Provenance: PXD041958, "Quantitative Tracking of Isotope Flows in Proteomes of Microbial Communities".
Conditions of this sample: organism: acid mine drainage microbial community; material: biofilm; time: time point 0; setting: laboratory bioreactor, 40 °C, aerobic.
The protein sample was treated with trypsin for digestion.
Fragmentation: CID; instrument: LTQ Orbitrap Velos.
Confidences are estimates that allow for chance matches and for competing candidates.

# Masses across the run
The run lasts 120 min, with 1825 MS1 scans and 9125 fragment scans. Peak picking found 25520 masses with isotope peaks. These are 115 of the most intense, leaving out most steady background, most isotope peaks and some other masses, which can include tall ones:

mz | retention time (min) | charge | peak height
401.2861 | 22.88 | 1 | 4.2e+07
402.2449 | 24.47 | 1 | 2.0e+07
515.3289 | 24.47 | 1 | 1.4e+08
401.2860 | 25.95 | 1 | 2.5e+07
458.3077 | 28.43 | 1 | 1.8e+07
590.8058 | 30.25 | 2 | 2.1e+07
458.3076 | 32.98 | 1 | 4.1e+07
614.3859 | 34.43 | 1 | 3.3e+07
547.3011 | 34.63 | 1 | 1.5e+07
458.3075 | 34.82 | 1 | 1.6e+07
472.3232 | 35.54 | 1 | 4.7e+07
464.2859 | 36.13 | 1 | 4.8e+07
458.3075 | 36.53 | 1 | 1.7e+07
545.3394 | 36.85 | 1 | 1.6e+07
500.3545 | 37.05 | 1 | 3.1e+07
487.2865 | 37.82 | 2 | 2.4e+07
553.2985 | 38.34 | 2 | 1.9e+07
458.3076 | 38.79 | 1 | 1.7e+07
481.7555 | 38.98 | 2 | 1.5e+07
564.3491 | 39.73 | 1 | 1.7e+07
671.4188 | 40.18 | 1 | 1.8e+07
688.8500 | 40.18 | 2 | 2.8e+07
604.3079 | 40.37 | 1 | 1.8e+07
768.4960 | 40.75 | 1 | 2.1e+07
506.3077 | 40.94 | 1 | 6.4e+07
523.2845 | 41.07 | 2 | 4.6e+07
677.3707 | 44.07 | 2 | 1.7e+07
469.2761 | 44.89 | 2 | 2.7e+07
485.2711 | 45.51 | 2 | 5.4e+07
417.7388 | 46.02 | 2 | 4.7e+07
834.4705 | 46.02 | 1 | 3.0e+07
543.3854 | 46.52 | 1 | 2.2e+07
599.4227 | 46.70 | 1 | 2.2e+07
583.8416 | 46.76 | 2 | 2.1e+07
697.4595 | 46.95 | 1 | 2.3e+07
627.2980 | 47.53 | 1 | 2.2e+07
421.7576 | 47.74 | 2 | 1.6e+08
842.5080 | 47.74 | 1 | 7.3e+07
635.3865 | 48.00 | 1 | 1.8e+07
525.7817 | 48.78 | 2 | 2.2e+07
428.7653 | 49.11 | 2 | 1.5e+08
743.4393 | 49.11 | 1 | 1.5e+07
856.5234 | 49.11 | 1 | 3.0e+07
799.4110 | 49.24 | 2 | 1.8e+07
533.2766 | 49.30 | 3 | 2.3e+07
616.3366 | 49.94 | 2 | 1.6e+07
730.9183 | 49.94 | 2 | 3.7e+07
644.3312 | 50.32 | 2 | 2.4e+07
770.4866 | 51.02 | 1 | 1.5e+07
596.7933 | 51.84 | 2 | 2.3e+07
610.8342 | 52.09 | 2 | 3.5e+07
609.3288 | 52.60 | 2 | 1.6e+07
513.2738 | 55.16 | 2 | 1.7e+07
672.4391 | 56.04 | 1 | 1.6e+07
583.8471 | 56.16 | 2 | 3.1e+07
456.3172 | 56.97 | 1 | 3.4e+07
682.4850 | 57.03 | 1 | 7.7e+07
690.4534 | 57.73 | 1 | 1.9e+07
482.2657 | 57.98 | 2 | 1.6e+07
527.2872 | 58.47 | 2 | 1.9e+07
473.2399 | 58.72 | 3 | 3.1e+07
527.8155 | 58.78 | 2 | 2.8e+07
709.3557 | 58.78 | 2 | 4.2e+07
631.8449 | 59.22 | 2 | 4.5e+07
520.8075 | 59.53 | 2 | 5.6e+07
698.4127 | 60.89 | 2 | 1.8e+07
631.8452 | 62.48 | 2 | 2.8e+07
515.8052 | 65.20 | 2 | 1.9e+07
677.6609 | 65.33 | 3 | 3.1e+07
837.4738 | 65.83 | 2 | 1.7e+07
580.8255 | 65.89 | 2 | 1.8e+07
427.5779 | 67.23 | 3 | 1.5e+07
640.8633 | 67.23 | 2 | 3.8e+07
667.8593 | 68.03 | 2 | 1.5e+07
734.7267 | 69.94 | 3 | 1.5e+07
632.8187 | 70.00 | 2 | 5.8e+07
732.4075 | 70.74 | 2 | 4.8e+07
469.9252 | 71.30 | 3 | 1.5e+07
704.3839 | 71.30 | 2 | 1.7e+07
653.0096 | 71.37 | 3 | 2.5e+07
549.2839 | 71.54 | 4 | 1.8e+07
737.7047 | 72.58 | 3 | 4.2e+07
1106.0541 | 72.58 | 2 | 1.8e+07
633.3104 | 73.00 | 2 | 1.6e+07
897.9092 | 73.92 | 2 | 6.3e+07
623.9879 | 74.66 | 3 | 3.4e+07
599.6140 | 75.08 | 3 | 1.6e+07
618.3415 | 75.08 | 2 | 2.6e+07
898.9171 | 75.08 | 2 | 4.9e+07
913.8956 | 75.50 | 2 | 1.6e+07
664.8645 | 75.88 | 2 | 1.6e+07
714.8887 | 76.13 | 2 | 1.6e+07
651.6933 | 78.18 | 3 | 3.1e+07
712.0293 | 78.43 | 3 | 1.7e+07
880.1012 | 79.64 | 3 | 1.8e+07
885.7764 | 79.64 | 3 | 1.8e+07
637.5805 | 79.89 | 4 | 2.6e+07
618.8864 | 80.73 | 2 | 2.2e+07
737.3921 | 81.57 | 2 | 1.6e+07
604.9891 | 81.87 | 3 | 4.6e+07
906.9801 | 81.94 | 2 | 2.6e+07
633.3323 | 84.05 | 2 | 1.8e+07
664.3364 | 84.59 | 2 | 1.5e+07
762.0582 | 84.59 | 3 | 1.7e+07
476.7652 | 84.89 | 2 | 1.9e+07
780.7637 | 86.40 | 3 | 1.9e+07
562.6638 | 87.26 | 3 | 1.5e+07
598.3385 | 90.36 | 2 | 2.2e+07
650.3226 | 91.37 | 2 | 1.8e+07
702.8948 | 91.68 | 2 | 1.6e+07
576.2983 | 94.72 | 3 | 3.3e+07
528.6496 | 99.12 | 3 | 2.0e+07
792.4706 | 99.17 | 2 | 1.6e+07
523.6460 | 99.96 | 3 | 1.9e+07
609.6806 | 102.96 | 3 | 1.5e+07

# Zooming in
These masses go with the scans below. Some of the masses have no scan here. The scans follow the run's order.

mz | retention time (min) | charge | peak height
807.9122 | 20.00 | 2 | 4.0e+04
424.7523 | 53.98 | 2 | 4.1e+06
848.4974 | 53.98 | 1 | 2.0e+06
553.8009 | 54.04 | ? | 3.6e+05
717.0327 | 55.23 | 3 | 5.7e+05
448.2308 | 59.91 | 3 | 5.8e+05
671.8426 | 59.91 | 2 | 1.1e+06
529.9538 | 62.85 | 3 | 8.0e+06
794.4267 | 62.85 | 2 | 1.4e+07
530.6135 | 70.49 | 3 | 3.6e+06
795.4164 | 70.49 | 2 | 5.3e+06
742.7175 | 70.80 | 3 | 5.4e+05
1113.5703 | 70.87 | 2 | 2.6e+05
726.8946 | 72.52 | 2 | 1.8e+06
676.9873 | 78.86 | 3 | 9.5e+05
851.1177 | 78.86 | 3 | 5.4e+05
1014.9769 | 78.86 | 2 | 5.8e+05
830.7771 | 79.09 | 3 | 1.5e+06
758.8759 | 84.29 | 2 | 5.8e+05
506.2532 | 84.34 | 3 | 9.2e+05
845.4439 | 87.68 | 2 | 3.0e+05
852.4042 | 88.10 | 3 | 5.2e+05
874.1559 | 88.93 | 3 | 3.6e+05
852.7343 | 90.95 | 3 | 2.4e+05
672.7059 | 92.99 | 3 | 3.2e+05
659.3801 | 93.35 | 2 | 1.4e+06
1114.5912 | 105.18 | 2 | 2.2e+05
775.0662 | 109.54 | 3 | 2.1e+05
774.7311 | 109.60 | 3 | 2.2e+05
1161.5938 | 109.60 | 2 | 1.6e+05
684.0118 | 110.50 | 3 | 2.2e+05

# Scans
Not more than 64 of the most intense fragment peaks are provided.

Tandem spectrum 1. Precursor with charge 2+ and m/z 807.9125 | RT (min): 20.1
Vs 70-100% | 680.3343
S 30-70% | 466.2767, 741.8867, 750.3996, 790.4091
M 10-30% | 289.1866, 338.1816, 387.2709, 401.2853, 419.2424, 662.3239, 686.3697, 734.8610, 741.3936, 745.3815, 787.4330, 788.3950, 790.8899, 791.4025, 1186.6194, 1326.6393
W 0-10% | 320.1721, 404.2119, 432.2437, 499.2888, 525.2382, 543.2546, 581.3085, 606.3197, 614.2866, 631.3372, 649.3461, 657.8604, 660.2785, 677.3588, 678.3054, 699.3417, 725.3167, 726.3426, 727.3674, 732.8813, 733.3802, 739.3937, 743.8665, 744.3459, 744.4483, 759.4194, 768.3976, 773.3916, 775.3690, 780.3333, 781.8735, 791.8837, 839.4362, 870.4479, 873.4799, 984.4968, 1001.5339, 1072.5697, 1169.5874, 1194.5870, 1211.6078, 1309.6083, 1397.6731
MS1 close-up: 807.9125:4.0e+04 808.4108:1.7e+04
Ranked matches: {"DQGKNAQKNNIDAAK": 0.99}
Ions assigned:
y14++ 750.3996
y14-NH3++ 741.8867
y14-H2O++ 741.3936
y13++ 686.3697
b14++ 734.8610
y7+ 745.3815
b12+ 1326.6393
y11+ 1186.6194
y3+ 289.1866
y10+ 1072.5697
y8+ 873.4799
y5-H2O+ 499.2888
b14-NH3++ 726.3426
y6+ 631.3372
b11+ 1211.6078
y4+ 404.2119
b8+ 870.4479
b12-NH3+ 1309.6083
y9+ 1001.5339
y13-H2O++ 677.3588
y7-H2O+ 727.3674
y12-NH3++ 649.3461
b13++ 699.3417
b6+ 614.2866
y12++ 657.8604
y11-NH3+ 1169.5874
b5+ 543.2546
b9+ 984.4968
b7-NH3+ 725.3167
b13+ 1397.6731
b11++ 606.3197
b11-NH3+ 1194.5870
b5-H2O+ 525.2382

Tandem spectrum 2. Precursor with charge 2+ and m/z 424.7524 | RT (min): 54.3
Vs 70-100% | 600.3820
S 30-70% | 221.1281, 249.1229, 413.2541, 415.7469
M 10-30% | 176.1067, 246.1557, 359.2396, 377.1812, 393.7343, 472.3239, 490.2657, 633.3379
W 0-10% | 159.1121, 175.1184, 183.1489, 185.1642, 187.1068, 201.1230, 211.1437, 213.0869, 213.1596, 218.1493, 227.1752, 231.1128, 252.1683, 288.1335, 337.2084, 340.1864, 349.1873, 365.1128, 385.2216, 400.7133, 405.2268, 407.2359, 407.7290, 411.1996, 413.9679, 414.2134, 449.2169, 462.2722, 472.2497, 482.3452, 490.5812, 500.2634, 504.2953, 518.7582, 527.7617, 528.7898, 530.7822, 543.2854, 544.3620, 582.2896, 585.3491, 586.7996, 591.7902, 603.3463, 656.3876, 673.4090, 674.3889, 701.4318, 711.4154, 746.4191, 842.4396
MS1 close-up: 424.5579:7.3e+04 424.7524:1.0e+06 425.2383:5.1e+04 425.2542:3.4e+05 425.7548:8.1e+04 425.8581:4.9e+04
Ranked matches: {"FTGAILAR": 0.99}
Ions assigned:
y6+ 600.3820
b2+ 249.1229
parent-H2O++ 415.7469
a2+ 221.1281
y3+ 359.2396
y4+ 472.3239
b4+ 377.1812
b5+ 490.2657
y2+ 246.1557
b6+ 603.3463
y7+ 701.4318
y1+ 175.1184
a4+ 349.1873
b3-H2O+ 288.1335
b5-H2O+ 472.2497
b7+ 674.3889
b2-H2O+ 231.1128
a5+ 462.2722
internal-IL 227.1752

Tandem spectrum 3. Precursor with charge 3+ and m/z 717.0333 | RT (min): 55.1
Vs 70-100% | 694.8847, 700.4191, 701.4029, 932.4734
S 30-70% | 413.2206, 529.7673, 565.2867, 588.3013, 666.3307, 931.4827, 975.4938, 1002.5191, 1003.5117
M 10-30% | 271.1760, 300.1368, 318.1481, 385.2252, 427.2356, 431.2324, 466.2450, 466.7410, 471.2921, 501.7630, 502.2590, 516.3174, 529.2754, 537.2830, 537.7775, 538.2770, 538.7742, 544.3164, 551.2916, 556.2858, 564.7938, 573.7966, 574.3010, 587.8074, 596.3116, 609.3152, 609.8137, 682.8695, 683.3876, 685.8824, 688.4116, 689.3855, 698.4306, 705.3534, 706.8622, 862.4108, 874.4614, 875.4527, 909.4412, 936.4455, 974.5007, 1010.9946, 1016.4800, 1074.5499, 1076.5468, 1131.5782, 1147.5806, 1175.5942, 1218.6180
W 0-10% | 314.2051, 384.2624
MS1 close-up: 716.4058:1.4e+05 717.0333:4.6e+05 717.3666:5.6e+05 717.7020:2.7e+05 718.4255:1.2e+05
Ranked matches: {"N(deam)LREQYGITAAGGQDQ(deam)LKGK": 0.50, "NLREQ(deam)YGITAAGGQDQ(deam)LKGK": 0.15, "N(deam)LREQYGITAAGGQ(deam)DQLKGK": 0.15}
Positional isomers that this scan does not fully resolve.
Ions assigned, assuming the first:
y9+ 931.4827
b8+ 975.4938
b9-H2O++ 529.7673
y10+ 1002.5191
b10-H2O++ 565.2867
b9++ 538.7742
y12++ 587.8074
b7+ 862.4108
b3+ 385.2252
b10++ 574.3010
y8+ 874.4614
y9++ 466.2450
b9+ 1076.5468
b11++ 609.8137
y10++ 501.7630
b10+ 1147.5806
y11++ 537.2830
b11+ 1218.6180
b17++ 909.4412
y6+ 689.3855

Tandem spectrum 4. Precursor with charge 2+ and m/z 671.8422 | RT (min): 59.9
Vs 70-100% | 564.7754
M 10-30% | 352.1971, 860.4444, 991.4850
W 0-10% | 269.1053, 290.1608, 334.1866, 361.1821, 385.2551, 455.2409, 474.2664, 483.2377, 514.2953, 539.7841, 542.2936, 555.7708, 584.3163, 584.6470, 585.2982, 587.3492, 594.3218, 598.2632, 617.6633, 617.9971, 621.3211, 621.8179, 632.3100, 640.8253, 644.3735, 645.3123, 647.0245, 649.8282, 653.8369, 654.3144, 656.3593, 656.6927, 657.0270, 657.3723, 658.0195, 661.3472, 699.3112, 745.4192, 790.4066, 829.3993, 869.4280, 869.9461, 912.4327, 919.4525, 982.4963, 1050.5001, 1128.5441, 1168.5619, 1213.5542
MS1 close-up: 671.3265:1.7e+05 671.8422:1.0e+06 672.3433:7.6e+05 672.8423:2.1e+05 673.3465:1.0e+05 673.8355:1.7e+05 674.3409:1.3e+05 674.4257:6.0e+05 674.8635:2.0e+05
Ranked matches: {"TLHMDTGIIGER": 0.99}
Ions assigned:
y10++ 564.7754
y9+ 991.4850
y8+ 860.4444
b3+ 352.1971
y7+ 745.4192
b5+ 598.2632
y3+ 361.1821
y6+ 644.3735
y10-H2O++ 555.7708
y4+ 474.2664
b4+ 483.2377
b9+ 982.4963
b3-H2O+ 334.1866
y10+ 1128.5441
b6+ 699.3112
b11+ 1168.5619
a4+ 455.2409
internal-HM 269.1053
y11++ 621.3211
y5+ 587.3492

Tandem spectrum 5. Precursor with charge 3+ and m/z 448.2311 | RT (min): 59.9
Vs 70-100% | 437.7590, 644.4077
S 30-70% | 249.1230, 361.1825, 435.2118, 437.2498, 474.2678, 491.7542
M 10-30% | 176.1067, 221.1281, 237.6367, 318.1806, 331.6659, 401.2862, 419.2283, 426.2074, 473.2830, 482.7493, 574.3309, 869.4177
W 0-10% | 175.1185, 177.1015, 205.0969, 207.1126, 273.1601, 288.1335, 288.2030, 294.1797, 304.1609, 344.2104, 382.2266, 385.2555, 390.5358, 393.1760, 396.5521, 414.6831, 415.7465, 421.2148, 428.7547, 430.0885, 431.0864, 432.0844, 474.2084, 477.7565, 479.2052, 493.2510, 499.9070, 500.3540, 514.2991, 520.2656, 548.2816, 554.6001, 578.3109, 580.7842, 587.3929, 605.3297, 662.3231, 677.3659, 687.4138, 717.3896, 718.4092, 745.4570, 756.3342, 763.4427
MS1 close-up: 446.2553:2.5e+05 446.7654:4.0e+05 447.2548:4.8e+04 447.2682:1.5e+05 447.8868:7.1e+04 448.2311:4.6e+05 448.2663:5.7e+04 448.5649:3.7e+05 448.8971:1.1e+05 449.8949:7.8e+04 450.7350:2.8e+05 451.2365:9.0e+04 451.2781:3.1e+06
Ranked matches: {"TLHMDTGIIGER": 0.90}
Ions assigned:
y3+ 361.1825
b9++ 491.7542
b8++ 435.2118
y4+ 474.2678
y4++ 237.6367
b8+ 869.4177
b8-H2O++ 426.2074
b9-H2O++ 482.7493
y1+ 175.1185
b7+ 756.3342
y2+ 304.1609
y5++ 294.1797
b10++ 520.2656

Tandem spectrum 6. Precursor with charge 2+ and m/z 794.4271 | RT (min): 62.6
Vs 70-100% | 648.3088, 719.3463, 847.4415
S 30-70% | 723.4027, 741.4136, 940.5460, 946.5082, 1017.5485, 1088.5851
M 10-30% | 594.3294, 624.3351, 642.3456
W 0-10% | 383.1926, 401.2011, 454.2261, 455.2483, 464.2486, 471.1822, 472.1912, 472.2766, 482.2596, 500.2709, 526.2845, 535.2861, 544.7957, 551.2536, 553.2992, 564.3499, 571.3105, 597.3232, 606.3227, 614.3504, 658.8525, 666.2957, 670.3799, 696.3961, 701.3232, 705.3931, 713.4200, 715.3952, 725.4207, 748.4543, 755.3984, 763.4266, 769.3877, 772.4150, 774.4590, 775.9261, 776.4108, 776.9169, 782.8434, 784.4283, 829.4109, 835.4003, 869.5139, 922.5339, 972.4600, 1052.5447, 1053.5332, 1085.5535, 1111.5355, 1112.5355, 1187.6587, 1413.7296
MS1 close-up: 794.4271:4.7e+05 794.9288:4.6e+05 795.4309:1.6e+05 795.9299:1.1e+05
Ranked matches: {"GTLQ(deam)VAAVKAPGFGDR": 0.99}
Ions assigned:
y7+ 719.3463
y6+ 648.3088
y8+ 847.4415
b10+ 940.5460
y11+ 1088.5851
b8-H2O+ 723.4027
b8+ 741.4136
y9+ 946.5082
y10+ 1017.5485
b7+ 642.3456
b7-H2O+ 624.3351
y12++ 594.3294
b6-H2O+ 553.2992
b15+ 1413.7296
b10-H2O+ 922.5339
y12+ 1187.6587
y13++ 658.8525
b5-H2O+ 482.2596
b5+ 500.2709
y11++ 544.7957
b6+ 571.3105
y14++ 715.3952
a8+ 713.4200
y5+ 551.2536
a7+ 614.3504
b9+ 869.5139
b4+ 401.2011
b4-H2O+ 383.1926
a5+ 472.2766

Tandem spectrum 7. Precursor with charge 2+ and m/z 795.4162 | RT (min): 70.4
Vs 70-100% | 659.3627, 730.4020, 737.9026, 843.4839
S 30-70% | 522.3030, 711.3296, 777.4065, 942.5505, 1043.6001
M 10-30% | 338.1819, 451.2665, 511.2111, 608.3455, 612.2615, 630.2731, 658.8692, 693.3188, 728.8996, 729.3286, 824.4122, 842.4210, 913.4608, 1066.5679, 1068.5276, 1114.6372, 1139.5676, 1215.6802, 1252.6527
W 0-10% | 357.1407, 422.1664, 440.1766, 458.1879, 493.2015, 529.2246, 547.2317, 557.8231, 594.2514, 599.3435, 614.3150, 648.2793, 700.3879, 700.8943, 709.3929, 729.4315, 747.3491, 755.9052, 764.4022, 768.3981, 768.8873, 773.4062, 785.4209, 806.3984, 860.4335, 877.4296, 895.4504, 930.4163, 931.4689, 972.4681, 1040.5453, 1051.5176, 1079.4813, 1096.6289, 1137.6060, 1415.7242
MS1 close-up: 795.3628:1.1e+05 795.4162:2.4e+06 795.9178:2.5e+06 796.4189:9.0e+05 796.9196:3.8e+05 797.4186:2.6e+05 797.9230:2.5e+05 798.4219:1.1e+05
Ranked matches: {"DGTTTATVLAHAIYR": 0.99}
Ions assigned:
y7+ 843.4839
y5+ 659.3627
y6+ 730.4020
y14++ 737.9026
y9+ 1043.6001
y4+ 522.3030
y8+ 942.5505
y10+ 1114.6372
y12++ 658.8692
b11+ 1068.5276
y3+ 451.2665
b7-H2O+ 630.2731
b10-H2O+ 913.4608
b9-H2O+ 842.4210
y14-H2O++ 728.8996
y11++ 608.3455
b13+ 1252.6527
b12+ 1139.5676
y11+ 1215.6802
y2+ 338.1819
b6-H2O+ 529.2246
b9+ 860.4335
b10+ 931.4689
y13++ 709.3929
b14+ 1415.7242
b8+ 747.3491
y10++ 557.8231
b5-H2O+ 458.1879
b7+ 648.2793
y13-H2O++ isotope 700.8943
b4-H2O+ 357.1407
b6+ 547.2317
y13-H2O++ 700.3879
y11-H2O++ 599.3435
y10-H2O+ 1096.6289

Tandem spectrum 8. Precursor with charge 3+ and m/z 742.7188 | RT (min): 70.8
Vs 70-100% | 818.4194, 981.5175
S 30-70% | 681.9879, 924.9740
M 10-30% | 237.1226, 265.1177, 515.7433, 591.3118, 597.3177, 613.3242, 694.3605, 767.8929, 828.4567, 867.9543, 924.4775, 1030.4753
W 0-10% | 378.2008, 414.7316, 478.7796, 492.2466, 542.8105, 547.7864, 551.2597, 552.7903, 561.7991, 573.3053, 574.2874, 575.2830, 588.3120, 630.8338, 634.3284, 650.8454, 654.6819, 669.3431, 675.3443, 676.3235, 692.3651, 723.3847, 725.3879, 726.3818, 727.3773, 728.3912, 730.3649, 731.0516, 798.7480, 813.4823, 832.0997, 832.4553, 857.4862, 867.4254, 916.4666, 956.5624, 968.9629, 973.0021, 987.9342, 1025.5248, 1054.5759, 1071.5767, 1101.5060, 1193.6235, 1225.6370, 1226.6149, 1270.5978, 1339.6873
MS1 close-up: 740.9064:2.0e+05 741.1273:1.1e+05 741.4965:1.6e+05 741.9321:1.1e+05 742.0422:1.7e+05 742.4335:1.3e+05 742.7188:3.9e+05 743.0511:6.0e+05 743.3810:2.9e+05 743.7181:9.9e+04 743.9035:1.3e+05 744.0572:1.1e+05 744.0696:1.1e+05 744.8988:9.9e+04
Ranked matches: {"TYLNVTFSSEGAKPSEIINR": 0.99}
Ions assigned:
y18++ 981.5175
y15++ 818.4194
y17++ 924.9740
b5+ 591.3118
y16++ 867.9543
y14++ 767.8929
a2+ 237.1226
y13++ 694.3605
y7+ 828.4567
b2+ 265.1177
b5-NH3+ 574.2874
y18+++ 654.6819
b3+ 378.2008
y7++ 414.7316
y18-NH3++ 973.0021
b5-H2O+ 573.3053
y12++ 650.8454
b4+ 492.2466
b6+ 692.3651
y10++ 542.8105
y17-NH3++ 916.4666
b12+ 1270.5978
y8++ 478.7796

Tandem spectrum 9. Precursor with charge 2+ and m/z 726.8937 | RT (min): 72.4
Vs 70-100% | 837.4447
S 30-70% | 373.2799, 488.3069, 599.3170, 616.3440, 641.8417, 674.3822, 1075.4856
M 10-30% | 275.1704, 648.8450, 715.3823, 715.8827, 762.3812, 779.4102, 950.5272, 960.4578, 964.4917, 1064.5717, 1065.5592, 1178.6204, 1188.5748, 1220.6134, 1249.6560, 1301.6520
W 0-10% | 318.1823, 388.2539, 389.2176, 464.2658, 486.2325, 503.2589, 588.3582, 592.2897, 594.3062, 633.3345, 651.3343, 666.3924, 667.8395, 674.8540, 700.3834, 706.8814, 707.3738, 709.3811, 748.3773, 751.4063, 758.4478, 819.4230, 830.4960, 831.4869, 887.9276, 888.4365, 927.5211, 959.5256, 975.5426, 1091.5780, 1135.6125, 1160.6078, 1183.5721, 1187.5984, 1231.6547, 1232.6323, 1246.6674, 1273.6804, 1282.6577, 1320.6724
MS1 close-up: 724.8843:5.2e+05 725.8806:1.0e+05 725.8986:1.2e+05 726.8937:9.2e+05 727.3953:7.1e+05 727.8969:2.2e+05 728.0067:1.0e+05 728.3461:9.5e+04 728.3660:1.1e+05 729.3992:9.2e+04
Ranked matches: {"AVFANIYGQTLAGK": 0.99}
Ions assigned:
y8+ 837.4447
y7+ 674.3822
b6+ 616.3440
y12++ 641.8417
b6-NH3+ 599.3170
b12+ 1249.6560
b7-NH3+ 762.3812
y10+ 1064.5717
y3+ 275.1704
b11+ 1178.6204
y9+ 950.5272
b7+ 779.4102
b9+ 964.4917
b11-H2O+ 1160.6078
y4+ 388.2539
y11+ 1135.6125
b4+ 389.2176
b3+ 318.1823
b12-NH3+ 1232.6323
b5+ 503.2589
b5-NH3+ 486.2325
b12-H2O+ 1231.6547
y12-NH3++ 633.3345

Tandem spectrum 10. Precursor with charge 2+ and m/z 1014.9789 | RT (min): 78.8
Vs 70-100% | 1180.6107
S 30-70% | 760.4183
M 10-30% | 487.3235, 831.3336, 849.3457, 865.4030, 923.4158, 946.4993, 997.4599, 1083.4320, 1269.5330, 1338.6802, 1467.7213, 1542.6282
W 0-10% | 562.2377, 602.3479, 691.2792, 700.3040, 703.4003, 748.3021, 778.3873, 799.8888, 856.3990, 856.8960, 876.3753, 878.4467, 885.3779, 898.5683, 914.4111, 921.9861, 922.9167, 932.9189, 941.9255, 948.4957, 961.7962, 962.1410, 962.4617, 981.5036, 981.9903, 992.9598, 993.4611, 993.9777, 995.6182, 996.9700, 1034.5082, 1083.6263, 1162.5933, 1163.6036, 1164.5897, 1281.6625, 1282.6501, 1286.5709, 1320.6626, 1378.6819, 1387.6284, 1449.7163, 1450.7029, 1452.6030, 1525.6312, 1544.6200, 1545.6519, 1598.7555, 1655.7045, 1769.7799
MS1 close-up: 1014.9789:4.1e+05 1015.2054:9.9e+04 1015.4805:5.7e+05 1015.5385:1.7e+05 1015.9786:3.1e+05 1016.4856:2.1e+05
Ranked matches: {"ALDMMEGTPHWGTDLNIK": 0.99}
Ions assigned:
y10+ 1180.6107
y7+ 760.4183
y12+ 1338.6802
y8+ 946.4993
y15++ 865.4030
y4+ 487.3235
b8-H2O+ 831.3336
b14+ 1542.6282
b11+ 1269.5330
b8+ 849.3457
y13+ 1467.7213
y16++ isotope 923.4158
b17-H2O++ 932.9189
b17++ 941.9255
b6+ 691.2792
y16++ 922.9167
y15-NH3++ 856.8960
y11+ 1281.6625
y10-NH3+ 1163.6036
y15-H2O++ 856.3990
y14++ 799.8888
y10-H2O+ 1162.5933
y12-H2O+ 1320.6626
b7+ 748.3021
y13-NH3+ 1450.7029
y5+ 602.3479
y6+ 703.4003
b16++ 885.3779
y13-H2O+ 1449.7163
b16-H2O++ 876.3753
y16-NH3++ 914.4111
y14+ 1598.7555
b15+ 1655.7045
b5+ 562.2377
b16+ 1769.7799

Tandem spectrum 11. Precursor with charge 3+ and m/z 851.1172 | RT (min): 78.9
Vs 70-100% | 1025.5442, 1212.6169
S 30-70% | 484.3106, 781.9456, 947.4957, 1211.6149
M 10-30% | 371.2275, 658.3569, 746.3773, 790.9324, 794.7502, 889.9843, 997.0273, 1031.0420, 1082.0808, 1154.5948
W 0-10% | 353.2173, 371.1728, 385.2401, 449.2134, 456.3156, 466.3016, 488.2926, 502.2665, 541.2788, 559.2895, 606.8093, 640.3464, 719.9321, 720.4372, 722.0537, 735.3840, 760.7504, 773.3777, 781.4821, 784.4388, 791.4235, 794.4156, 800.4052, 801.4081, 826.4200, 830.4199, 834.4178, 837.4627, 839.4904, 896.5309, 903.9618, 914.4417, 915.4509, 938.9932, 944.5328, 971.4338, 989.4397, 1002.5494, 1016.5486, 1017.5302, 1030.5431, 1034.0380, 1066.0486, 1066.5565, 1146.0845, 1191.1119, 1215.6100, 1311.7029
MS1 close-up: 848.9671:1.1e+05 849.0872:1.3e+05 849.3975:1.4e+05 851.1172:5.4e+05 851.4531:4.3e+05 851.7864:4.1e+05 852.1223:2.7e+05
Ranked matches: {"AVSMIGVDSEPPAAVLEEIRKN(deam)PK": 0.75}
Ions assigned:
y19++ 1025.5442
y17++ 947.4957
y14++ 781.9456
b22++ 1154.5948
y16++ 889.9843
y18++ 997.0273
y20++ 1082.0808
b7+ 658.3569
y22+++ isotope 794.7502
b5+ 502.2665
b6-H2O+ 541.2788
y22+++ 794.4156
b8+ 773.3777
y15-H2O++ 837.4627
b7-H2O+ 640.3464
b6+ 559.2895
y17-NH3++ 938.9932
b4-H2O+ 371.1728
b22-NH3++ 1146.0845
y22++ 1191.1119

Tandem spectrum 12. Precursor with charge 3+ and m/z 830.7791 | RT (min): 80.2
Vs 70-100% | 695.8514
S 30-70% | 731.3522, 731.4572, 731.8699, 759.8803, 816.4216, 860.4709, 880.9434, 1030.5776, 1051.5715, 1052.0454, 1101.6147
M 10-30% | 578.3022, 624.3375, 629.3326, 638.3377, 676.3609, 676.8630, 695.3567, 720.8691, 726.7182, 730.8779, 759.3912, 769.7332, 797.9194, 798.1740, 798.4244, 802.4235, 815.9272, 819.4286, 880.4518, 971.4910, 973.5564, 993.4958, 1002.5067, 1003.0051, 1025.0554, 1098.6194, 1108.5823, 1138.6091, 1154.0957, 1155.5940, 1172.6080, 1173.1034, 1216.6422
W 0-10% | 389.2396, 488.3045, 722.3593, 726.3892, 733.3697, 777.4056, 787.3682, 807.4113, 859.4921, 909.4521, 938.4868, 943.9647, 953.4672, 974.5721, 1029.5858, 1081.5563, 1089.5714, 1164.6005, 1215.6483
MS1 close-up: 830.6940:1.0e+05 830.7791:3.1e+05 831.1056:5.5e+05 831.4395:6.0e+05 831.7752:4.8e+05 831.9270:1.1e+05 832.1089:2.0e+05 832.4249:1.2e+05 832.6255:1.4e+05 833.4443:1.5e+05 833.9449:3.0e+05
Ranked matches: unassigned

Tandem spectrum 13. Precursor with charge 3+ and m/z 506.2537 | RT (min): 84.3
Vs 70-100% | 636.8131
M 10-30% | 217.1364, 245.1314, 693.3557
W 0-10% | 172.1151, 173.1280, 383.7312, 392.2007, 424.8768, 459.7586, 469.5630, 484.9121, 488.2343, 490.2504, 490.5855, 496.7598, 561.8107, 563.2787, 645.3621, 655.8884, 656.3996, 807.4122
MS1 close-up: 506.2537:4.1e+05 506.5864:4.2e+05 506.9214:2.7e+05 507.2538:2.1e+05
Ranked matches: {"MLFDEDILEHVR": 0.90}
Ions assigned:
y10++ 636.8131
y11++ 693.3557
a2+ 217.1364
b2+ 245.1314
y9++ 563.2787
y6++ 383.7312
y8-H2O++ 496.7598
b3+ 392.2007
y10+++ 424.8768

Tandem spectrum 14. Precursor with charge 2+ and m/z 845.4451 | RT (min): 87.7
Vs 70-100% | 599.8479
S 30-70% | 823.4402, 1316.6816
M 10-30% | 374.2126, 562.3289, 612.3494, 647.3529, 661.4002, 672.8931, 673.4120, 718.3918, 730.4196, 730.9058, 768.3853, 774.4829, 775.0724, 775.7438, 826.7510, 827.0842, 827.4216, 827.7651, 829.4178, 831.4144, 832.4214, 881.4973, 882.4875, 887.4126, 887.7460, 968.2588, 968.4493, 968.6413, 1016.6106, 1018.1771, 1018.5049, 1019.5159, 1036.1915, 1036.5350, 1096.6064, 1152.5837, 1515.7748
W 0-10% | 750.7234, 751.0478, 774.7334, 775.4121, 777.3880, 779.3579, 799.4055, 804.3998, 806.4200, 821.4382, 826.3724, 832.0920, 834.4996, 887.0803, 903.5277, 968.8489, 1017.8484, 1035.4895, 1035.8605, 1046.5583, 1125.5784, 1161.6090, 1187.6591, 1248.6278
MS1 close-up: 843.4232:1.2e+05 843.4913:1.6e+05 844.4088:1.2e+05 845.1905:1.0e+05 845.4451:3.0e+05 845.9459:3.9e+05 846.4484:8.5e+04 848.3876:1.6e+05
Ranked matches: {"TQFDAIRQ(deam)ILEAQR": 0.40}
Ions assigned:
y10++ 599.8479
b11+ 1316.6816
y3+ 374.2126
b7+ 832.4214
b13+ 1515.7748
y12++ 730.9058
b10+ 1187.6591

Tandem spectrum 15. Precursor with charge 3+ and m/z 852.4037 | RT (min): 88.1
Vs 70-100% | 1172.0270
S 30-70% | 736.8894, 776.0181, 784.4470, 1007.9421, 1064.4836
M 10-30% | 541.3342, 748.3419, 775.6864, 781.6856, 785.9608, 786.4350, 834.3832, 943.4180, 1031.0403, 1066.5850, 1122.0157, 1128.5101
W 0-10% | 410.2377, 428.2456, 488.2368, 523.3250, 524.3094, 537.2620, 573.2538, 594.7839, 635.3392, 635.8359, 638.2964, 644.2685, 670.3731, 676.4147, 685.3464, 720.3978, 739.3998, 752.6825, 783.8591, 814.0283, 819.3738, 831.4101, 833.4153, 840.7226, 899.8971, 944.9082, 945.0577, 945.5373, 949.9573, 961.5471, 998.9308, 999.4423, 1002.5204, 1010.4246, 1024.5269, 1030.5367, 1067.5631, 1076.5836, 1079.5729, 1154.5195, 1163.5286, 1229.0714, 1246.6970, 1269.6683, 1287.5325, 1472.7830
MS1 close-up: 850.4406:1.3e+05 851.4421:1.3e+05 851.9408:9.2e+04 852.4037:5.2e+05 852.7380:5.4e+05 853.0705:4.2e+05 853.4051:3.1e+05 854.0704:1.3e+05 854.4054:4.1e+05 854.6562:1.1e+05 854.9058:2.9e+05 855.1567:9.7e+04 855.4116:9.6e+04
Ranked matches: {"VLSQIESMTAGYSDMKEYFVEK": 0.99}
Ions assigned:
y20++ 1172.0270
y17++ 1007.9421
y18++ 1064.4836
y20+++ 781.6856
y16++ 943.4180
y19++ 1128.5101
y14++ 834.3832
b5+ 541.3342
y12++ 748.3419
y15++ 899.8971
y20-NH3++ 1163.5286
b7-H2O+ 739.3998
y13++ 783.8591
y9++ 594.7839
b5-H2O+ 523.3250
y10++ 638.2964
y8++ 537.2620
y5+ 685.3464
y17-H2O++ 998.9308
b4+ 428.2456
b5-NH3+ 524.3094
b4-H2O+ 410.2377
b6+ 670.3731

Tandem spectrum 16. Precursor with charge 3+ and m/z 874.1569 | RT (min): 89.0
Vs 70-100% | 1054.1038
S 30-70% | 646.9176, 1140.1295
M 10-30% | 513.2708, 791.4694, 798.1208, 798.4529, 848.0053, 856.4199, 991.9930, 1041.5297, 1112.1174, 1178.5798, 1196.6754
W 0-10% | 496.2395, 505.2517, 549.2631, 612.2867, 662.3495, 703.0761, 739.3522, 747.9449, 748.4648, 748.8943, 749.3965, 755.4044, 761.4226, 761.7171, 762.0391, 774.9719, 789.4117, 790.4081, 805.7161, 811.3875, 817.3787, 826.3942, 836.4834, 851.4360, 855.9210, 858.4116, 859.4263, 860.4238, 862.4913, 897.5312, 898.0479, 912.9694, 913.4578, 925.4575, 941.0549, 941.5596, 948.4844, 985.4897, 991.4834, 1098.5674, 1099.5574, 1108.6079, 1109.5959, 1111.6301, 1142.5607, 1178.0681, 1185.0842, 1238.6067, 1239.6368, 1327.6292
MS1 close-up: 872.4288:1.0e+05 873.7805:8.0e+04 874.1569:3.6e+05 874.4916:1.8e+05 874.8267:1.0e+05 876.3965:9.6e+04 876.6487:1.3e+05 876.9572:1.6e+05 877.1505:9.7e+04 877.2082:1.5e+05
Ranked matches: {"LNLGDPESVISSDPINVKPVTAIIK via the M+1 peak": 0.90}
Ions assigned:
y20++ 1054.1038
y12++ 646.9176
y22++ 1140.1295
y23+++ isotope 798.4529
y16++ 848.0053
b5+ 513.2708
y15++ 791.4694
y23+++ 798.1208
y23++ 1196.6754
y18++ isotope 941.5596
y21++ 1111.6301
b13+ 1327.6292
b9+ 925.4575
b5-NH3+ 496.2395
y18++ 941.0549
y17++ 897.5312
b8+ 826.3942
b7+ 739.3522
y14++ 747.9449

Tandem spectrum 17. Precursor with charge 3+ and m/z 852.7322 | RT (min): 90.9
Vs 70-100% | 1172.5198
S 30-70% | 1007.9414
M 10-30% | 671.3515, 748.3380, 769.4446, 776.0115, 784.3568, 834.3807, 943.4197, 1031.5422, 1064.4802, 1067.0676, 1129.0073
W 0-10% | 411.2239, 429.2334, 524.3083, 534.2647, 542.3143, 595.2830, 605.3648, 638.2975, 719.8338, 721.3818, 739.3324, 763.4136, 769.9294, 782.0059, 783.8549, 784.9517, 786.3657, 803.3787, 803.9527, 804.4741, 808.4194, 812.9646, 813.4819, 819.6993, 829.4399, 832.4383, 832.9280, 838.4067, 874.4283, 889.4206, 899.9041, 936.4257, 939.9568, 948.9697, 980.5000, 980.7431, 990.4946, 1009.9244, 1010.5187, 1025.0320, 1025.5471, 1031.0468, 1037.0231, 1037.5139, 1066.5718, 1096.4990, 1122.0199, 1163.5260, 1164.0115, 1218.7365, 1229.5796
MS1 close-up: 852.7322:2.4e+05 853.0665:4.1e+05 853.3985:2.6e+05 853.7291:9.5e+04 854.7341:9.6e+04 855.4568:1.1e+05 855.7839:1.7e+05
Compared with scan 15, this peptide measures about 0.99 Da heavier. Shared peaks include scan 15's y10++, y12++, y13++, y14++, y15++, y16++, y17++ and y18++. Moved by the same mass, divided by the ion's charge: scan 15's b4+ to 429.2334, b5+ to 542.3143, b6+ to 671.3515, y19++ to 1129.0073, y20++ to 1172.5198.
Ranked matches: {"VLSQ(deam)IESMTAGYSDMKEYFVEK": 0.99}
Ions assigned:
y20++ 1172.5198
y17++ 1007.9414
y18++ 1064.4802
y16++ 943.4197
y14++ 834.3807
y19++ 1129.0073
y12++ 748.3380
b6+ 671.3515
y13++ isotope 784.3568
y15++ 899.9041
y13++ 783.8549
b5+ 542.3143
b5-H2O+ 524.3083
y20-NH3++ 1164.0115
b4+ 429.2334
y10++ 638.2975
b8+ 889.4206
y20-H2O++ 1163.5260
b9+ 990.4946
b17++ 936.4257
y11++ 719.8338
b4-H2O+ 411.2239
y12-H2O++ 739.3324

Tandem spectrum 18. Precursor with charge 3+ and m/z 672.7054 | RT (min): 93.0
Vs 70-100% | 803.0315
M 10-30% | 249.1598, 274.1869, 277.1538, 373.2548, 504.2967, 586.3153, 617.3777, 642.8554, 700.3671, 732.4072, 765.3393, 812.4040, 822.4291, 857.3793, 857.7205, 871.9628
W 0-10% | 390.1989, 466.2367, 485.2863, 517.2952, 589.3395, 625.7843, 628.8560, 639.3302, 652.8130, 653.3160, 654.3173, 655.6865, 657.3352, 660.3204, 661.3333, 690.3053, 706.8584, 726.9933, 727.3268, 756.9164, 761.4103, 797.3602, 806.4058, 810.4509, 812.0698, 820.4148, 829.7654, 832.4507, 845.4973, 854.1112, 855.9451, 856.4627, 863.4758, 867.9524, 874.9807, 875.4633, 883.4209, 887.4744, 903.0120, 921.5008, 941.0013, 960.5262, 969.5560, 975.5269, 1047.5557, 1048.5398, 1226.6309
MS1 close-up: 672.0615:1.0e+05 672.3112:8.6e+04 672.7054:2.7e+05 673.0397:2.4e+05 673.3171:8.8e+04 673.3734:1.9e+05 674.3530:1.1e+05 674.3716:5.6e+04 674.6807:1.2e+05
Ranked matches: {"SSTLKPEIISDLDLMVVR": 0.99}
Ions assigned:
y6+ 732.4072
y3+ 373.2548
y4+ 504.2967
b16++ 871.9628
b12++ 642.8554
b11++ 586.3153
b15++ 822.4291
b13++ 700.3671
y2+ 274.1869
y5+ 617.3777
b17++ 921.5008
b14++ 756.9164
b8+ 856.4627
b9++ 485.2863
y7+ 845.4973
y9+ 1047.5557
b9+ 969.5560
b5+ 517.2952
y8+ 960.5262
y11-NH3++ 628.8560

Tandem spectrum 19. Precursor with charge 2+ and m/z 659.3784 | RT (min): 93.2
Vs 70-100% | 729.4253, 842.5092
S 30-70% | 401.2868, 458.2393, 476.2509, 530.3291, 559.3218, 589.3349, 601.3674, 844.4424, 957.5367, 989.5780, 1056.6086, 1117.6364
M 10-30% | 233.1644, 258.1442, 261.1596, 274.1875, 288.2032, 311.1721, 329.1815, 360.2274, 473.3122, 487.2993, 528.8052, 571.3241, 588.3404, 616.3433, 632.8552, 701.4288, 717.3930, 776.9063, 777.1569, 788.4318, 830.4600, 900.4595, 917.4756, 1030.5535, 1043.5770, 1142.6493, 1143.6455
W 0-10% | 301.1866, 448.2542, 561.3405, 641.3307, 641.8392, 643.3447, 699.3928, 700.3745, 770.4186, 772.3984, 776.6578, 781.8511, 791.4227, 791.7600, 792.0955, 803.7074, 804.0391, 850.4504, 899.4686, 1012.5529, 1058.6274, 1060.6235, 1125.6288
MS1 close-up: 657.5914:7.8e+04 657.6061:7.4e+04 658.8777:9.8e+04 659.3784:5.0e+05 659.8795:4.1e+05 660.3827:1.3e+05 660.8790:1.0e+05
Ranked matches: {"SLGAFIQAELIR": 0.99}
Ions assigned:
y6+ 729.4253
y7+ 842.5092
y8+ 989.5780
y5+ 601.3674
y3+ 401.2868
b6+ 589.3349
y4+ 530.3291
y10++ 559.3218
b5+ 476.2509
b5-H2O+ 458.2393
y10+ 1117.6364
b11+ 1143.6455
y2+ 288.2032
b6-H2O+ 571.3241
b4+ 329.1815
b9+ 917.4756
internal-FI 261.1596
b7+ 717.3930
b8+ 788.4318
b3+ 258.1442
b10+ 1030.5535
internal-FI-CO 233.1644
b4-H2O+ 311.1721
b11-H2O+ 1125.6288
a6+ 561.3405
b9-H2O+ 899.4686
b8-H2O+ 770.4186
a5+ 448.2542
y9+ 1060.6235
a4+ 301.1866
b10-H2O+ 1012.5529

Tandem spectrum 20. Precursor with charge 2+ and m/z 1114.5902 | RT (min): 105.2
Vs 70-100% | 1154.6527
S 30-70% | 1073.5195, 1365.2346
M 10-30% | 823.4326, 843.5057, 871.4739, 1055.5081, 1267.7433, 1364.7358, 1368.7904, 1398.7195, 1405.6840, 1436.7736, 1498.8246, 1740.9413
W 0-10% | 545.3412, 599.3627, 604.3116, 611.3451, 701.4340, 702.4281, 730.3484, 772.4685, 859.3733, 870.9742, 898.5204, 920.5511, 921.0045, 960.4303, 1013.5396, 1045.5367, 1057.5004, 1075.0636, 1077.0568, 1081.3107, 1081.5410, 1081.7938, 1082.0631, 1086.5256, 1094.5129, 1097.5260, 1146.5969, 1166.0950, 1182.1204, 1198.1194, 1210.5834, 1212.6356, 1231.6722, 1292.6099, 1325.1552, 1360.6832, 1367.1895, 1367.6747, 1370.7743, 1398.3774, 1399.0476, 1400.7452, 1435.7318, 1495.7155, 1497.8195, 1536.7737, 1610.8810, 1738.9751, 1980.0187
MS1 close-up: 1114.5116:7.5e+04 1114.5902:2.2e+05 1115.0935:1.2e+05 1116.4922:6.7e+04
Ranked matches: {"MEEVGALETLPDVAAGVVALSR via the M+1 peak": 0.90}
Ions assigned:
y12+ 1154.6527
b10+ 1073.5195
b10-H2O+ 1055.5081
y14+ 1368.7904
y13+ 1267.7433
y9+ 843.5057
y15+ isotope 1498.8246
b9+ 960.4303
y15+ 1497.8195
y8+ 772.4685
y7+ 701.4340
y16+ 1610.8810
y5+ 545.3412
b8+ 859.3733
b7+ 730.3484
y18+ 1738.9751

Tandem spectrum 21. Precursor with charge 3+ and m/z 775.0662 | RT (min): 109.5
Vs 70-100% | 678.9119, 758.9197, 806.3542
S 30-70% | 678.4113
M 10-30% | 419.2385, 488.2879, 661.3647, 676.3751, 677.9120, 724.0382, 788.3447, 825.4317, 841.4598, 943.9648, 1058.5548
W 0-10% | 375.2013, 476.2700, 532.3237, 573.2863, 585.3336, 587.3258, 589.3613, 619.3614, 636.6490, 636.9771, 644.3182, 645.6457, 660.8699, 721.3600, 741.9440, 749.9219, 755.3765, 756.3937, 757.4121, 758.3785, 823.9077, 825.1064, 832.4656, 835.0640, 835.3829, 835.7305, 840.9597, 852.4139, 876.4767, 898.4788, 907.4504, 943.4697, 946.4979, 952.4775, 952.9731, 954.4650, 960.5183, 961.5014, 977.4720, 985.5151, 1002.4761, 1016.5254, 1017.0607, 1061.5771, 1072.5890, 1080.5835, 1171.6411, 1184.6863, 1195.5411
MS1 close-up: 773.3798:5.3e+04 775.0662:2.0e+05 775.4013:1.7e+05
Ranked matches: {"FEEETGIPVFPIMGVGSLPFR via the M+1 peak": 0.90}
Ions assigned:
y14++ 758.9197
b7+ 806.3542
y3+ 419.2385
y6+ 676.3751
b7-H2O+ 788.3447
y4+ 532.3237
y8+ 832.4656
y5+ 619.3614
y11++ 587.3258
b9+ 1002.4761

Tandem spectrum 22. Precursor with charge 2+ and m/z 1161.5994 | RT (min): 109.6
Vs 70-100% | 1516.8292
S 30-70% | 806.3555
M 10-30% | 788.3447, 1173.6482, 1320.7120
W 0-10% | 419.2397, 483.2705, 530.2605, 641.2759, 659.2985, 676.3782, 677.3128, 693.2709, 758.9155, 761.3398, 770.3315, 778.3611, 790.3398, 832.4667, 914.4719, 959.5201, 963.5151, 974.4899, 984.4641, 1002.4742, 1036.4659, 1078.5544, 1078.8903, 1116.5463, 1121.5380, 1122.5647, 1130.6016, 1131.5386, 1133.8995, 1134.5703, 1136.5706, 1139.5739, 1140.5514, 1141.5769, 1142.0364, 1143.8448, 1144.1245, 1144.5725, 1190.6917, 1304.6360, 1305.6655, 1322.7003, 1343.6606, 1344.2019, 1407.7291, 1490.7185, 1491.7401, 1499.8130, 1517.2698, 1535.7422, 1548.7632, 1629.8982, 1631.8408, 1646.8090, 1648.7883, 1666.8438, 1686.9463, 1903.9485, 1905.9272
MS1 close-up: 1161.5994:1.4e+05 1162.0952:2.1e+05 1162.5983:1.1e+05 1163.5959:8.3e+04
Ranked matches: {"FEEETGIPVFPIMGVGSLPFR": 0.90}
Ions assigned:
y14+ 1516.8292
b7+ 806.3555
b7-H2O+ 788.3447
y11+ 1173.6482
y12+ 1320.7120
b9+ 1002.4742
a7+ 778.3611
b10-H2O+ 1131.5386
y6+ 676.3782
b18+ 1903.9485
y3+ 419.2397
y8+ 832.4667
b15+ 1646.8090
b6+ 693.2709
y9+ 963.5151
b13+ 1490.7185
b9-H2O+ 984.4641
y16+ 1686.9463
y15+ 1629.8982
y14++ 758.9155
y14-NH3+ 1499.8130

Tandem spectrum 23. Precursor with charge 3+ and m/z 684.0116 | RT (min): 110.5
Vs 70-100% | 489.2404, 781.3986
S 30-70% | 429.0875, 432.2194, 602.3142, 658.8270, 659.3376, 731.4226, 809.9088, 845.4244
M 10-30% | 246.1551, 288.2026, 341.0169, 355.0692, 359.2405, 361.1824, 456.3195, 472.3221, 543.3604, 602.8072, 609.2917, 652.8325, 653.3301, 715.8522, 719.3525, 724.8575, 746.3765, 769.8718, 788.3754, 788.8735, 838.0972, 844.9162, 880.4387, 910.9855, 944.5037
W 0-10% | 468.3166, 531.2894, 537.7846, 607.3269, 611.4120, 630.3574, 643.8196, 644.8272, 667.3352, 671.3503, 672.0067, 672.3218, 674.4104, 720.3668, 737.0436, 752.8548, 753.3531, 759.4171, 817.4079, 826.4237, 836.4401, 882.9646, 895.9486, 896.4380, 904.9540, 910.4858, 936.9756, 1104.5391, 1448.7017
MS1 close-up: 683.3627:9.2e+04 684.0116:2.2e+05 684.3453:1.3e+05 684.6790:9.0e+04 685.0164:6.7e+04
Ranked matches: {"IQLIDDFVGCVTSGLGADAR": 0.99}
Ions assigned:
y5+ 489.2404
y7+ 659.3376
y4+ 432.2194
y3+ 361.1824
b8+ 944.5037
y8+ 746.3765
y2+ 246.1551
b10+ 1104.5391
y18-H2O++ 895.9486
y18++ 904.9540
b14+ 1448.7017
b4+ 468.3166
y18-NH3++ 896.4380

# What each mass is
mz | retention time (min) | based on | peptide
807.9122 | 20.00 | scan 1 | DQGKNAQKNNIDAAK
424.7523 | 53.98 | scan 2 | FTGAILAR
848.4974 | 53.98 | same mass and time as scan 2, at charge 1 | FTGAILAR
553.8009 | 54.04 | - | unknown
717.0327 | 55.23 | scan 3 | N(deam)LREQYGITAAGGQDQ(deam)LKGK (site uncertain)
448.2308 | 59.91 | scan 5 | TLHMDTGIIGER
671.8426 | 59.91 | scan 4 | TLHMDTGIIGER
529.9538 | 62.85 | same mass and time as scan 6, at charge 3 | GTLQ(deam)VAAVKAPGFGDR
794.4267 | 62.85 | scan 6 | GTLQ(deam)VAAVKAPGFGDR
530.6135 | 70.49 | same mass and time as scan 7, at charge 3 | DGTTTATVLAHAIYR
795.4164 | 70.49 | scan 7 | DGTTTATVLAHAIYR
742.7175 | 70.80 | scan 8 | TYLNVTFSSEGAKPSEIINR
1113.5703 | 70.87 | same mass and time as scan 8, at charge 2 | TYLNVTFSSEGAKPSEIINR
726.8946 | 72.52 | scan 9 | AVFANIYGQTLAGK
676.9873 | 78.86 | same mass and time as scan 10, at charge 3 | ALDMMEGTPHWGTDLNIK
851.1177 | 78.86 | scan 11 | AVSMIGVDSEPPAAVLEEIRKN(deam)PK (uncertain)
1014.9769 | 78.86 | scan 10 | ALDMMEGTPHWGTDLNIK
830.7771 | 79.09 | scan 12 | unknown
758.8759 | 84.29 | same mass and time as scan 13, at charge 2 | MLFDEDILEHVR
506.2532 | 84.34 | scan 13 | MLFDEDILEHVR
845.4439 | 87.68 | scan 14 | TQFDAIRQ(deam)ILEAQR (only a guess)
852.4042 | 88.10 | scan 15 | VLSQIESMTAGYSDMKEYFVEK
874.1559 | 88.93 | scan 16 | LNLGDPESVISSDPINVKPVTAIIK via the M+1 peak
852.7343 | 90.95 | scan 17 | VLSQ(deam)IESMTAGYSDMKEYFVEK
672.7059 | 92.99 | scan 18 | SSTLKPEIISDLDLMVVR
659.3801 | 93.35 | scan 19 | SLGAFIQAELIR
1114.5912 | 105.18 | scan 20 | MEEVGALETLPDVAAGVVALSR via the M+1 peak
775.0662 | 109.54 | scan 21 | FEEETGIPVFPIMGVGSLPFR via the M+1 peak
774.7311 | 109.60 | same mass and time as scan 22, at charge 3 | FEEETGIPVFPIMGVGSLPFR
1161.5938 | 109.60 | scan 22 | FEEETGIPVFPIMGVGSLPFR
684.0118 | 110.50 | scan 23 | IQLIDDFVGCVTSGLGADAR